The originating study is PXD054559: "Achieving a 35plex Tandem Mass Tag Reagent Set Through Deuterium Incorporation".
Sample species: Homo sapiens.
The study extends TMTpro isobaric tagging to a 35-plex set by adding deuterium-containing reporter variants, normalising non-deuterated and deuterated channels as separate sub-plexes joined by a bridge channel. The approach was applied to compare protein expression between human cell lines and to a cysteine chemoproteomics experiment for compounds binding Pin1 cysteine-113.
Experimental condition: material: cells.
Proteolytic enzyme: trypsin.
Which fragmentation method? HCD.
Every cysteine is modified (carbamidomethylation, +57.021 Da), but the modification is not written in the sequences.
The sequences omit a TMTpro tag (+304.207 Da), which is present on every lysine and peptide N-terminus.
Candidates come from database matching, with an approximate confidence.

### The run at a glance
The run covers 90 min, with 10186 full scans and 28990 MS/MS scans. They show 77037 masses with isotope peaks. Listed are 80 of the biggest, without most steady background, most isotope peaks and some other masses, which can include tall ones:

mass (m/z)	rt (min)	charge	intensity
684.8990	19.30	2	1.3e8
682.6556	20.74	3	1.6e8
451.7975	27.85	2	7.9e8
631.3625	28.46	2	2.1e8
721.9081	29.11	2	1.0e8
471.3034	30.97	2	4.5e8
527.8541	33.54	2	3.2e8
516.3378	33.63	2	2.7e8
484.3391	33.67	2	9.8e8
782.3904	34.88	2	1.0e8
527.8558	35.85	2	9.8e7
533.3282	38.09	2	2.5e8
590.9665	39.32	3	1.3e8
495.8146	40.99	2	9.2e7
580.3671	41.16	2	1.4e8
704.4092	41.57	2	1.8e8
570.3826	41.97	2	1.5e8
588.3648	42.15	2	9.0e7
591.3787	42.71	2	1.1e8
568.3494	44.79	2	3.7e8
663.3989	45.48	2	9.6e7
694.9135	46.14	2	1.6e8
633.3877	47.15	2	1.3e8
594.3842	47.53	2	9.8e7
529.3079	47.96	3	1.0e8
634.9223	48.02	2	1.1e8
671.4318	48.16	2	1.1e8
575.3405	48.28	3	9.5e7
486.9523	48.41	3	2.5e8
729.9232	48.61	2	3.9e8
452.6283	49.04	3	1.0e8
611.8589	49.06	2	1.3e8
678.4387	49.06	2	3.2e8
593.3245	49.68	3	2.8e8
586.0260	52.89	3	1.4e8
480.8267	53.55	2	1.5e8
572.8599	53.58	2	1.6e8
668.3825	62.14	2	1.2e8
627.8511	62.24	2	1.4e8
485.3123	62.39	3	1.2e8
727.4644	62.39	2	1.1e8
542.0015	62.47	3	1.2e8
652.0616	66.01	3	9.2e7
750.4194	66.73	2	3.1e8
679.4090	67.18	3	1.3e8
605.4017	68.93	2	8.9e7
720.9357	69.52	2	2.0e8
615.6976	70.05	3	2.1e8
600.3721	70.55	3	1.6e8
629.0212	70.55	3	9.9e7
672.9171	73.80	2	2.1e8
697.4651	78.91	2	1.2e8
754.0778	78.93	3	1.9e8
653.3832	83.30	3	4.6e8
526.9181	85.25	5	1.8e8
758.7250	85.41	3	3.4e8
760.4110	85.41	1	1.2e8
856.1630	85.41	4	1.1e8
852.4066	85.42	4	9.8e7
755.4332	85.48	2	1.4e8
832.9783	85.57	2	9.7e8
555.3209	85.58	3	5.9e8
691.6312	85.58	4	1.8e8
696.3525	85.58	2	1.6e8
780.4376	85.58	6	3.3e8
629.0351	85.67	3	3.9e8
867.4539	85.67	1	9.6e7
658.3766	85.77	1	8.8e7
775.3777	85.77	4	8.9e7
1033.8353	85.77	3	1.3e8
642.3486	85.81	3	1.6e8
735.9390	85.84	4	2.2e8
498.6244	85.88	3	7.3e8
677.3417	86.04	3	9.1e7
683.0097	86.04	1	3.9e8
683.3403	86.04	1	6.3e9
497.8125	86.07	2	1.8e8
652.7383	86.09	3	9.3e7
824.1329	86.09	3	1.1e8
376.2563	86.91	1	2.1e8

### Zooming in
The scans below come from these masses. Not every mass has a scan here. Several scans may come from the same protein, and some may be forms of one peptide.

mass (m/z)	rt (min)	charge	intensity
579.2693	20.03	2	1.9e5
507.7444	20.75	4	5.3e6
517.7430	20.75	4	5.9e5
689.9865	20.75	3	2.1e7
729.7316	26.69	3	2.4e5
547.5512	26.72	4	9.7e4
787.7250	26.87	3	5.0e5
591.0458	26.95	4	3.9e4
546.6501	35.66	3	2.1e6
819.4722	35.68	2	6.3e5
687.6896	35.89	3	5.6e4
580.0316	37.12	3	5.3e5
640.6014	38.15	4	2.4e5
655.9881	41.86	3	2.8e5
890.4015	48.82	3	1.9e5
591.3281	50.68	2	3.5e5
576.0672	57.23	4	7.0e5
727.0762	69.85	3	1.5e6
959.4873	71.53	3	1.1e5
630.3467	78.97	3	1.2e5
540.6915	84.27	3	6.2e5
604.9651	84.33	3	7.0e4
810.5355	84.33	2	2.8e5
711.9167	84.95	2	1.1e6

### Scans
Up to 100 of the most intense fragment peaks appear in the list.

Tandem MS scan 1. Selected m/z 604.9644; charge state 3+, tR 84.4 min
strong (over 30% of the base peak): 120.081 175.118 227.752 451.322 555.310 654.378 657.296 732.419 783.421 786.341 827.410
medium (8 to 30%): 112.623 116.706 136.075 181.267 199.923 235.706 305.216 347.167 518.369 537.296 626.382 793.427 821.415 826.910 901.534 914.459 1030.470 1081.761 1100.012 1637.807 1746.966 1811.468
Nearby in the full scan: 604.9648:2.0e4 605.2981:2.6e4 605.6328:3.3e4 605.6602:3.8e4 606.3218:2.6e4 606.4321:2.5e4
Peak annotations:
y1: 175.118
y3: 347.167
y5: 657.296
y6: 786.341
y8: 1030.470
b2: 555.310
b3: 654.378
b4: 783.421
b5: 914.459
b2-18: 537.296
a3: 626.382
immonium F: 120.081
immonium Y: 136.075
tag ion: 305.216
Proposed peptide: SYVEMLEFYGDR
How sure: 0.99
Source protein: TATA box-binding protein-associated factor RNA polymerase I subunit A (TAF1A, Q15573)

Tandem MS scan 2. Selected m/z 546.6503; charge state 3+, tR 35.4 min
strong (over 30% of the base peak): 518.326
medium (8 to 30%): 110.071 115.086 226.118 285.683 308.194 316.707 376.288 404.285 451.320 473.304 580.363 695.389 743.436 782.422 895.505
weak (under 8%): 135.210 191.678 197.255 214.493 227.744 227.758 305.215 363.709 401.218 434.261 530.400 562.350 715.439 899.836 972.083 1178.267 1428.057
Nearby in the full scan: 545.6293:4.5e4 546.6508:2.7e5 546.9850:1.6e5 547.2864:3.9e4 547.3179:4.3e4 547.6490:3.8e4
Peak annotations:
y1: 451.320
y2: 580.363
y3: 695.389
y4: 782.422
y5: 895.505
b1: 404.285
b2: 518.326
b4: 743.436
y2-18: 562.350
a1: 376.288
a4: 715.439
internal-PQ: 226.118
tag ion: 305.215
Proposed peptide: VNPQISDEK
How sure: 0.99
Source protein: DNA (cytosine-5)-methyltransferase 1 (DNMT1, P26358)

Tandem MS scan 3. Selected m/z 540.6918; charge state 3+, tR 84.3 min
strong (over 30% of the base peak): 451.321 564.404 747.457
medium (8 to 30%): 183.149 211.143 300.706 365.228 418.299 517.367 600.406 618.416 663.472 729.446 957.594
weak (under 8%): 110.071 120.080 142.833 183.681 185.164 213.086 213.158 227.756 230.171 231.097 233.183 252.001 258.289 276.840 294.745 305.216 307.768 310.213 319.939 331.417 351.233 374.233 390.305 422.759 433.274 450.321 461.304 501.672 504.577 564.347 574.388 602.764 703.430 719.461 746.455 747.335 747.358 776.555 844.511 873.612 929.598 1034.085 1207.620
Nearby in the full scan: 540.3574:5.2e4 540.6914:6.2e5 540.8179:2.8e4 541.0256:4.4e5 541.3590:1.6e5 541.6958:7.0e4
Peak annotations:
y1: 451.321
y2: 564.404
y3: 663.472
y4: 776.555
y5: 873.612
b1: 418.299
b2: 517.367
b3: 618.416
b4: 747.457
b5: 844.511
b6: 957.594
b3-18: 600.406
b4-18: 729.446
a1: 390.305
a4: 719.461
a6: 929.598
internal-PL-28: 183.149
internal-LV-28: 185.164
internal-PL: 211.143
internal-TE-18: 213.086
internal-LV: 213.158
internal-TE: 231.097
internal-PLV: 310.213
tag ion: 305.216
Proposed peptide: LVTEPLVLK
How sure: 0.99
Source protein: Kinesin-like protein KIF1C (KIF1C, O43896)

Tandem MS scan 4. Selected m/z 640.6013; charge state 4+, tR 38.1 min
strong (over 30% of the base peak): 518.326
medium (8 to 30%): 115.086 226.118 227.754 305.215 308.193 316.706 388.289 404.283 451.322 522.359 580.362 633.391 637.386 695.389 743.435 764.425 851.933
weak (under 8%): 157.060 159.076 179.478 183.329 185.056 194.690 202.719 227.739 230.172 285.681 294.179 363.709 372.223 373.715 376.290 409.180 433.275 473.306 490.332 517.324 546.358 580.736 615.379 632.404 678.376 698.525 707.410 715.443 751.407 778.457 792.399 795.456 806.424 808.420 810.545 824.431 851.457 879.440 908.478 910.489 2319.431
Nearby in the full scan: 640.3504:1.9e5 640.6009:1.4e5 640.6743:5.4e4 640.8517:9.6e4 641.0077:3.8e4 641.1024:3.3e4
Peak annotations:
y1: 451.322
y2: 580.362
y3: 695.389
y4: 824.431
y8^2: 808.420
y9^2: 851.933
y10^2: 908.478
b1: 404.283
b2: 518.326
b3: 615.379
b4: 743.435
y4-18: 806.424
a1: 376.290
a2: 490.332
a4: 715.443
internal-PQ: 226.118
tag ion: 305.215
Proposed peptide: VNPQISDEKDEDEK at M+1
How sure: 0.99
Source protein: DNA (cytosine-5)-methyltransferase 1 (DNMT1, P26358)

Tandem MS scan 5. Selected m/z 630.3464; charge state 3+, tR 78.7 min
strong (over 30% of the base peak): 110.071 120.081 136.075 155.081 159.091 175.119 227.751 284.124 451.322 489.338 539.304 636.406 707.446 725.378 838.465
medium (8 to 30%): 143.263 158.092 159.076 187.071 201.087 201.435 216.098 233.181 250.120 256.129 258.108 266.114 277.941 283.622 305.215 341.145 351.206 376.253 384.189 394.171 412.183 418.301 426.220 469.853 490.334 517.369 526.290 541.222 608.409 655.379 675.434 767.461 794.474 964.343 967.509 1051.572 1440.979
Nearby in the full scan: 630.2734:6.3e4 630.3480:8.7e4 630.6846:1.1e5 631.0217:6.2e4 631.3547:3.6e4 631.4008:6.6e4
Peak annotations:
y1: 175.119
y3: 426.220
y4: 539.304
y5: 725.378
y6: 838.465
y7: 967.509
b1: 376.253
b2: 489.338
b3: 636.406
b4: 707.446
b5: 794.474
b7: 1051.572
y1-17: 158.092
a3: 608.409
internal-AS: 159.076
internal-SQ: 216.098
internal-QE: 258.108
immonium H: 110.071
immonium F: 120.081
immonium W: 159.091
tag ion: 305.215
Proposed peptide: ALFASQELWLNHR
How sure: 0.90
Source protein: Zinc finger protein 574 (ZNF574, Q6ZN55)

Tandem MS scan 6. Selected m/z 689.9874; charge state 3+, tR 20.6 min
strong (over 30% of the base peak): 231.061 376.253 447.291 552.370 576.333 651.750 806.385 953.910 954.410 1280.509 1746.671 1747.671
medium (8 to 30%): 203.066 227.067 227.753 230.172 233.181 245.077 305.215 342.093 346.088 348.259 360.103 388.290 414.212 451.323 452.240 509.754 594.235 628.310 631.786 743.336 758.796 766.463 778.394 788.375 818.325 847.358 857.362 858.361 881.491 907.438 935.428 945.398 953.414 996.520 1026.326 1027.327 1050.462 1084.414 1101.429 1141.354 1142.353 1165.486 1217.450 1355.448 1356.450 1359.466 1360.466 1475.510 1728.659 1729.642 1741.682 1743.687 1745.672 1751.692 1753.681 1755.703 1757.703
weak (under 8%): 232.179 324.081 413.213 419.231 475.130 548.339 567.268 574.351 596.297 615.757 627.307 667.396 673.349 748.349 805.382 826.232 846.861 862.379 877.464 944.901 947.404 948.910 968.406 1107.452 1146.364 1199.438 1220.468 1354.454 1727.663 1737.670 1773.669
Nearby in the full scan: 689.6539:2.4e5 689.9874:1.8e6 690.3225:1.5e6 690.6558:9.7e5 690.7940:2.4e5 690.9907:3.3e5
Peak annotations:
y1: 451.323
y2: 552.370
y3: 667.396
y4: 766.463
y5: 881.491
y6^2: 509.754
y7^2: 567.268
y8^2: 631.786
y12^2: 846.861
b1: 376.253
b2: 447.291
b3: 576.333
b5: 806.385
b6: 935.428
b7: 1050.462
b4-18: 673.349
b5-18: 788.375
a1: 348.259
a3: 548.339
a5: 778.394
a6: 907.438
internal-EDD-18: 342.093
internal-EDD: 360.103
internal-DDED: 475.130
tag ion: 305.215
y12^2 isotope: 847.358
Proposed peptide: AAEDDEDDDVDTK with a sodium ion in place of a proton (+21.982 Da); the site is not settled
How sure: 0.90
Source protein: Prothymosin alpha (PTMA, P06454)

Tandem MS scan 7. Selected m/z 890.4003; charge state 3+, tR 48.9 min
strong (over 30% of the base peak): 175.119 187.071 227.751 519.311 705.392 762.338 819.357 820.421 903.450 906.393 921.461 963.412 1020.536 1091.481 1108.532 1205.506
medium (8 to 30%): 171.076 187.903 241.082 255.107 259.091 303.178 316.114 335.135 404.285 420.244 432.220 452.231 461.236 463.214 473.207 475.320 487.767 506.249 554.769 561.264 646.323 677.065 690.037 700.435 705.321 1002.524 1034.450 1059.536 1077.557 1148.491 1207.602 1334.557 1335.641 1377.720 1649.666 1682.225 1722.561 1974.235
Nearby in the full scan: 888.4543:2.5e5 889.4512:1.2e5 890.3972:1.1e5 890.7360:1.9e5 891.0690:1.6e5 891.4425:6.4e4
Peak annotations:
y1: 175.119
y3: 303.178
y4: 432.220
y5: 561.264
y7: 705.321
y8: 762.338
y9: 819.357
y10: 906.393
y11: 963.412
y12: 1034.450
y13: 1091.481
y14: 1148.491
y15: 1205.506
y16: 1334.557
y19: 1649.666
b1: 420.244
b2: 519.311
b3: 705.392
b4: 820.421
b5: 921.461
b6: 1020.536
b7: 1077.557
b9: 1335.641
y11-18^2: 473.207
b5-18: 903.450
b6-18: 1002.524
b7-18: 1059.536
internal-GE: 187.071
internal-EE-18: 241.082
internal-EE: 259.091
internal-GEE: 316.114
Proposed peptide: DVWDTVGEEEGGGAGSGGGSEEGAR
How sure: 0.99
Source protein: Kinesin-like protein KIF1C (KIF1C, O43896)

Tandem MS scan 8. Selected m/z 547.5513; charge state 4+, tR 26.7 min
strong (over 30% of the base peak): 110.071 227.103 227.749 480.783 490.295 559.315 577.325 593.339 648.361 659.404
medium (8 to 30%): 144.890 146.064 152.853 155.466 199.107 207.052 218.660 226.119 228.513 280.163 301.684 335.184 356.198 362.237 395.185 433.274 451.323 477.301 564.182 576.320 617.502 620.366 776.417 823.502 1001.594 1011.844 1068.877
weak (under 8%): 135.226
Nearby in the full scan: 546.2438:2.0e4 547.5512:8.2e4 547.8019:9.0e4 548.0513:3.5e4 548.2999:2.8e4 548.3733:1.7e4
Peak annotations:
y1: 451.323
y4: 823.502
y5^2: 480.783
y7^2: 593.339
b1: 362.237
b2: 433.274
b3: 490.295
b4: 577.325
b5: 648.361
b6: 776.417
y3-17: 659.404
b4-18: 559.315
a5: 620.366
internal-PE-28: 199.107
internal-QP: 226.119
internal-PE: 227.103
immonium H: 110.071
Proposed peptide: GAGSAQPEPQHFQPK
How sure: 0.99
Source protein: Kinesin-like protein KIF1C (KIF1C, O43896)

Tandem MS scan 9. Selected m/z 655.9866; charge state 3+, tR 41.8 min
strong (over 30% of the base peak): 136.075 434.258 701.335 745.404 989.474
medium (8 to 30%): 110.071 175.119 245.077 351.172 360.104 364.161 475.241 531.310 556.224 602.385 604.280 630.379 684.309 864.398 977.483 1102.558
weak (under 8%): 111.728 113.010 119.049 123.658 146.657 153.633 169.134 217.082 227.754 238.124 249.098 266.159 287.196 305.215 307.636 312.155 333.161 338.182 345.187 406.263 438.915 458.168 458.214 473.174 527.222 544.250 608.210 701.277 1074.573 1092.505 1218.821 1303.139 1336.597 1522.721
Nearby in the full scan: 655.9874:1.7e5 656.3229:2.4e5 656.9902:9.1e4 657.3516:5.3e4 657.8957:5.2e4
Peak annotations:
y1: 175.119
y2: 338.182
y3: 475.241
y3^2: 238.124
y4: 604.280
y5: 701.335
y5^2: 351.172
y6: 864.398
y7: 977.483
y8: 1092.505
b1: 434.258
b2: 531.310
b3: 630.379
b4: 745.404
b6: 989.474
b7: 1102.558
y3-17: 458.214
y5-17: 684.309
a1: 406.263
a3: 602.385
internal-DE-28: 217.082
internal-DE: 245.077
internal-PVD: 312.155
internal-DED: 360.104
internal-PEH: 364.161
internal-YPEH: 527.222
internal-PVDED: 556.224
immonium H: 110.071
immonium Y: 136.075
tag ion: 305.215
Proposed peptide: EPVDEDLYPEHYR
How sure: 0.99
Source protein: DNA (cytosine-5)-methyltransferase 1 (DNMT1, P26358)

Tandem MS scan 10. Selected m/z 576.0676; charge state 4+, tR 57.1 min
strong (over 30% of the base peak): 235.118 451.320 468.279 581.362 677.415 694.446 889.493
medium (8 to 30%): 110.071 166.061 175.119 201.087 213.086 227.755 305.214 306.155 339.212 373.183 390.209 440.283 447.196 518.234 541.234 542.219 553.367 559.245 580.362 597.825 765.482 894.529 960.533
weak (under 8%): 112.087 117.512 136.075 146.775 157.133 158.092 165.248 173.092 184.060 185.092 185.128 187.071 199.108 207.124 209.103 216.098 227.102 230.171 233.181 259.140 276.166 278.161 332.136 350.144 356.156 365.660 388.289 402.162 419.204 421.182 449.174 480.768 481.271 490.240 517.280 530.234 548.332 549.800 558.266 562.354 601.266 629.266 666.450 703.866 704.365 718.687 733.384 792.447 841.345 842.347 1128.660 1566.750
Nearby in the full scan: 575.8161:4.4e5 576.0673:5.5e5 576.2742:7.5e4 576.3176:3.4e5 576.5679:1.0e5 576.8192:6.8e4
Peak annotations:
y1: 451.320
y2: 580.362
y3: 677.415
y3^2: 339.212
y4: 792.447
y5: 889.493
y6: 960.533
y6^2: 480.768
y8^2: 597.825
y10^2: 703.866
b1: 468.279
b2: 581.362
b3: 694.446
b4: 765.482
b5: 894.529
y2-18: 562.354
a1: 440.283
a2: 553.367
a3: 666.450
internal-LA-28: 157.133
internal-AE-28: 173.092
internal-PD-28: 185.092
internal-LA: 185.128
internal-EP-28: 199.108
internal-AE: 201.087
internal-PH-28: 207.124
internal-HA: 209.103
internal-PD: 213.086
internal-EP: 227.102
internal-PH: 235.118
internal-PHA: 306.155
internal-DPH: 350.144
internal-DPHA: 421.182
internal-PDPH: 447.196
internal-PDPHA: 518.234
immonium H: 110.071
immonium Y: 136.075
tag ion: 305.214
y6^2 isotope: 481.271
y10^2 isotope: 704.365
Proposed peptide: YILAEPDPHAPDPEK at M+1
How sure: 0.99
Source protein: Set1/Ash2 histone methyltransferase complex subunit ASH2 (ASH2L, Q9UBL3)

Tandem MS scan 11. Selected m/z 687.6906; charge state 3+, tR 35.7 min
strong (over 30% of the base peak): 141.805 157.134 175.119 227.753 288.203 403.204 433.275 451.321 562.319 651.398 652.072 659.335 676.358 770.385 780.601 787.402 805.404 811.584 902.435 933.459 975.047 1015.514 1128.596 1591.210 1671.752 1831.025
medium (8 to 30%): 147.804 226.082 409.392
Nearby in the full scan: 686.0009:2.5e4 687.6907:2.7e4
Peak annotations:
y1: 175.119
y2: 288.203
y5: 659.335
y6: 787.402
y7: 902.435
y8: 1015.514
y9: 1128.596
b1: 433.275
b2: 562.319
b3: 676.358
b4: 805.404
b5: 933.459
y6-17: 770.385
Proposed peptide: QENEQLLDQNQEIR
How sure: 0.99
Source protein: Keratinocyte-associated protein 3 (KRTCAP3, Q53RY4) (or a close relative)

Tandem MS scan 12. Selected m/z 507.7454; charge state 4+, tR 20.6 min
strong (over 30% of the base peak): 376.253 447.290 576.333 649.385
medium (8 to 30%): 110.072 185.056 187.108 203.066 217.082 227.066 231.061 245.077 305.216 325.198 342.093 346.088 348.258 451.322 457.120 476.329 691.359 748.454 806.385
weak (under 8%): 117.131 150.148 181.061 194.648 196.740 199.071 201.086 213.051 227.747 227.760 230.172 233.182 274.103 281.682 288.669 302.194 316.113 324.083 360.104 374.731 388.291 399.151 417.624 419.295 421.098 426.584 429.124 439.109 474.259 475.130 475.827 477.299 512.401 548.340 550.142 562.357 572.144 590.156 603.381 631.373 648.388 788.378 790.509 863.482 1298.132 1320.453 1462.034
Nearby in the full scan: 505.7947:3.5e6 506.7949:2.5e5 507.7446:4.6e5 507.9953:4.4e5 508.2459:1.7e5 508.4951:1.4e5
Compared with scan 6, this peptide measures about 39.99 Da lighter. The peaks in common include that scan's b1, b2, b3, b5 and y1.
Peak annotations:
y1: 451.322
y3: 649.385
y3^2: 325.198
y4: 748.454
y4^2: 374.731
y5: 863.482
b1: 376.253
b2: 447.290
b3: 576.333
b4: 691.359
b5: 806.385
y3-18: 631.373
b5-18: 788.378
a1: 348.258
a2: 419.295
a3: 548.340
internal-DT[-18.0106]-18: 181.061
internal-DT[-18.0106]: 199.071
internal-AE: 201.086
internal-DD-28: 203.066
internal-ED-28: 217.082
internal-ED-18: 227.066
internal-DD: 231.061
internal-ED: 245.077
internal-AED: 316.113
internal-EDD-18: 342.093
internal-DDD: 346.088
internal-EDD: 360.104
internal-DDED: 475.130
tag ion: 305.216
Proposed peptide: AAEDDEDDDVDT[-18.0106]K
How sure: 0.60
Alternatives: AAEDDEDDDVD[-18.0106]TK [0.25]
These differ only in where the modification sits.
Source protein: Prothymosin alpha (PTMA, P06454)

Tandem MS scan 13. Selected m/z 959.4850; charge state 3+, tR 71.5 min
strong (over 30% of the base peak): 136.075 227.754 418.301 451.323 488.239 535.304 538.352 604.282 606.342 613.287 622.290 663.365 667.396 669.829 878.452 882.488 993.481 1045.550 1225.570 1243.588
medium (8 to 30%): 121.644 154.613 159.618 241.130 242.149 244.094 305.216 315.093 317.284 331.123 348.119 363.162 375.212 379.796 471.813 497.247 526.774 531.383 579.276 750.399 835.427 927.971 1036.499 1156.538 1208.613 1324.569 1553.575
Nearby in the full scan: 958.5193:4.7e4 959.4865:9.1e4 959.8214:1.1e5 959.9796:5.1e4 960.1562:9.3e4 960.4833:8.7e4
Peak annotations:
y1: 451.323
y2: 538.352
y3: 667.396
y5: 882.488
y6: 1045.550
y7: 1208.613
b2: 535.304
b3: 606.342
b4: 663.365
b5: 750.399
b6: 878.452
b7: 993.481
b8: 1156.538
b9: 1243.588
b9-18: 1225.570
internal-LQ: 242.149
internal-QD: 244.094
internal-SQD: 331.123
immonium Y: 136.075
tag ion: 305.216
Proposed peptide: TEAGSQDYSLLQAYYSQESK
How sure: 0.99
Source protein: Nonsense-mediated mRNA decay factor SMG8 (SMG8, Q8ND04)

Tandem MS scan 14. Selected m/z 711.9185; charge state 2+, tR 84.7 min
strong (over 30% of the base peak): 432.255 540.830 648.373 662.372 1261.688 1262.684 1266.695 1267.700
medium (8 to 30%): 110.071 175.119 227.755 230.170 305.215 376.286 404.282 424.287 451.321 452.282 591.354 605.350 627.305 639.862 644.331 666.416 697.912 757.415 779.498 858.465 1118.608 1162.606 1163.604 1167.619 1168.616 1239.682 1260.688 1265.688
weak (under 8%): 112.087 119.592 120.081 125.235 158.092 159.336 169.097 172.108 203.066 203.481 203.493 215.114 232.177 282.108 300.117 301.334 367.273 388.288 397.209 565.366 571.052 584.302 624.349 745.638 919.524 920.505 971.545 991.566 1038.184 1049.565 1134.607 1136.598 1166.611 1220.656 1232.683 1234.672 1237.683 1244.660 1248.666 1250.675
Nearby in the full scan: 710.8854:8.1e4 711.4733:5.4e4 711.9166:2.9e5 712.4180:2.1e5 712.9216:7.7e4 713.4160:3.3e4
Peak annotations:
y1: 175.119
y4: 432.255
y6: 644.331
y7: 757.415
y8: 858.465
y9: 971.545
b1: 452.282
b2: 565.366
b3: 666.416
b4: 779.498
b6: 991.566
y1-17: 158.092
y2-17: 215.114
y6-17: 627.305
a1: 424.287
internal-PDS-18: 282.108
internal-PDS: 300.117
immonium R-17: 112.087
immonium F: 120.081
tag ion: 305.215
Proposed peptide: FLTLPDSLGR
How sure: 0.99
Source protein: GRIP and coiled-coil domain-containing protein 1 (GCC1, Q96CN9)

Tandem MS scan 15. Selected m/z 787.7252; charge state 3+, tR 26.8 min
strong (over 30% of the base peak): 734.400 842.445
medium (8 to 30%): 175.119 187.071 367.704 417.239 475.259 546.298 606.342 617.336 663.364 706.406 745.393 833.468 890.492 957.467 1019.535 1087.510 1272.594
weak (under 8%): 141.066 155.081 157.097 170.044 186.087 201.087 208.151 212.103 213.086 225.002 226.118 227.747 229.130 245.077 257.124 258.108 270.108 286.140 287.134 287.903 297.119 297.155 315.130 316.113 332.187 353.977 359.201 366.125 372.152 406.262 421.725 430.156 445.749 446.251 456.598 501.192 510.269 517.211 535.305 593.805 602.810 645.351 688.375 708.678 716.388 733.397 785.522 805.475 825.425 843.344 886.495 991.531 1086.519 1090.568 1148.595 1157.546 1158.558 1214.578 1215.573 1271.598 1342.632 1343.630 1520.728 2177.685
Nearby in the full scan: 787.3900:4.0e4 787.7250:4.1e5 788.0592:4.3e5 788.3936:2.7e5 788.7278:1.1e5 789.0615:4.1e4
Peak annotations:
y1: 175.119
y5: 475.259
y6: 546.298
y7: 617.336
y8: 688.375
y9: 745.393
y10: 842.445
y10^2: 421.725
y11: 957.467
y12: 1086.519
y13: 1157.546
y14: 1214.578
y15: 1271.598
y16: 1342.632
b1: 406.262
b2: 535.305
b3: 606.342
b4: 663.364
b5: 734.400
b6: 833.468
b7: 890.492
b8: 1019.535
b9: 1090.568
y5-18^2: 229.130
y10-17: 825.425
b4-18: 645.351
b5-18: 716.388
a5: 706.406
a6: 805.475
a8: 991.531
internal-PG: 155.081
internal-VG: 157.097
internal-AGG: 186.087
internal-GE: 187.071
internal-EA: 201.087
internal-DP: 213.086
internal-PGA: 226.118
internal-ED: 245.077
internal-AGGA: 257.124
internal-EAG: 258.108
internal-DPG: 270.108
internal-VGE: 286.140
internal-PGAA: 297.155
internal-GEAG: 315.130
internal-AED: 316.113
y13 isotope: 1158.558
y14 isotope: 1215.573
Proposed peptide: TEAGAVGEAGGAEDPGAAAGGSVR
How sure: 0.99
Source protein: Nonsense-mediated mRNA decay factor SMG8 (SMG8, Q8ND04)

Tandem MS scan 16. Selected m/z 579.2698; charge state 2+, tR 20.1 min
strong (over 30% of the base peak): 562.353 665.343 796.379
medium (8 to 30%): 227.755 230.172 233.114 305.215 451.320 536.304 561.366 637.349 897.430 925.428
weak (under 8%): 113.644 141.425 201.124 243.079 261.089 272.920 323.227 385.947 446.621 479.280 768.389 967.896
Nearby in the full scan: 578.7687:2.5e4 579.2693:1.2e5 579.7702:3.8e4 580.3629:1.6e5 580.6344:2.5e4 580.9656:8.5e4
Peak annotations:
y2: 233.114
b2: 479.280
b3: 536.304
b4: 665.343
b5: 796.379
b6: 925.428
a4: 637.349
a5: 768.389
a6: 897.430
internal-EM-18: 243.079
internal-EM: 261.089
tag ion: 305.215
Proposed peptide: SSGEMEVD
How sure: 0.99
Source protein: Heat shock 70 kDa protein 4L (HSPA4L, O95757)

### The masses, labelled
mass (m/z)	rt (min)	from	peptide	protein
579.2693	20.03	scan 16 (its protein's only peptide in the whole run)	SSGEMEVD	HSPA4L (rests on one peptide)
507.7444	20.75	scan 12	AAEDDEDDDVDT[-18.0106]K (site uncertain)	PTMA
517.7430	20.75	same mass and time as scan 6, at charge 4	AAEDDEDDDVDTK with a sodium ion in place of a proton (+21.982 Da); the site is not settled	PTMA
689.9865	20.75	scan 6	AAEDDEDDDVDTK plus a sodium ion in place of a proton (+21.982 Da), site not determined	PTMA
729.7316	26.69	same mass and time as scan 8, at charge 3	GAGSAQPEPQHFQPK	KIF1C
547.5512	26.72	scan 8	GAGSAQPEPQHFQPK	KIF1C
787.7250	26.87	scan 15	TEAGAVGEAGGAEDPGAAAGGSVR	SMG8
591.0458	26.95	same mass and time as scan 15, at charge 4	TEAGAVGEAGGAEDPGAAAGGSVR	SMG8
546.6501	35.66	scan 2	VNPQISDEK	DNMT1
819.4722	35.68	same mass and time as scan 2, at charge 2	VNPQISDEK	DNMT1
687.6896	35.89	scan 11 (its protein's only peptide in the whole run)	QENEQLLDQNQEIR	KRTCAP3 (or a close relative) (rests on one peptide)
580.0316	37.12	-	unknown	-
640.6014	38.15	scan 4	VNPQISDEKDEDEK at M+1	DNMT1
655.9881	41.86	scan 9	EPVDEDLYPEHYR	DNMT1
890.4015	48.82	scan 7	DVWDTVGEEEGGGAGSGGGSEEGAR	KIF1C
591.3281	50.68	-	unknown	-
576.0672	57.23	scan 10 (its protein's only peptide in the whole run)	YILAEPDPHAPDPEK at M+1	ASH2L (rests on one peptide)
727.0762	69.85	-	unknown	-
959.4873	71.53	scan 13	TEAGSQDYSLLQAYYSQESK	SMG8
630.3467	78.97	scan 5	ALFASQELWLNHR	ZNF574
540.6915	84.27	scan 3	LVTEPLVLK	KIF1C
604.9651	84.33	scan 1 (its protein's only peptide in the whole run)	SYVEMLEFYGDR	TAF1A (rests on one peptide)
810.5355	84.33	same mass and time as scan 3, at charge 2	LVTEPLVLK	KIF1C
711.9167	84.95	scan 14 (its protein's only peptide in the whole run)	FLTLPDSLGR	GCC1 (rests on one peptide)

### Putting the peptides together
- Scans 2, 4 and 9: 3 peptides of DNA (cytosine-5)-methyltransferase 1 (DNMT1, P26358). These scans cover residues 307-320 and 962-974 of its 1616 residues.
- Scans 3, 7 and 8: 3 peptides of Kinesin-like protein KIF1C (KIF1C, O43896). These scans cover residues 574-582, 802-826 and 1042-1056 of its 1103 residues.
- Scans 13 and 15: 2 peptides of Nonsense-mediated mRNA decay factor SMG8 (SMG8, Q8ND04). These scans cover residues 94-117 and 128-147 of its 991 residues.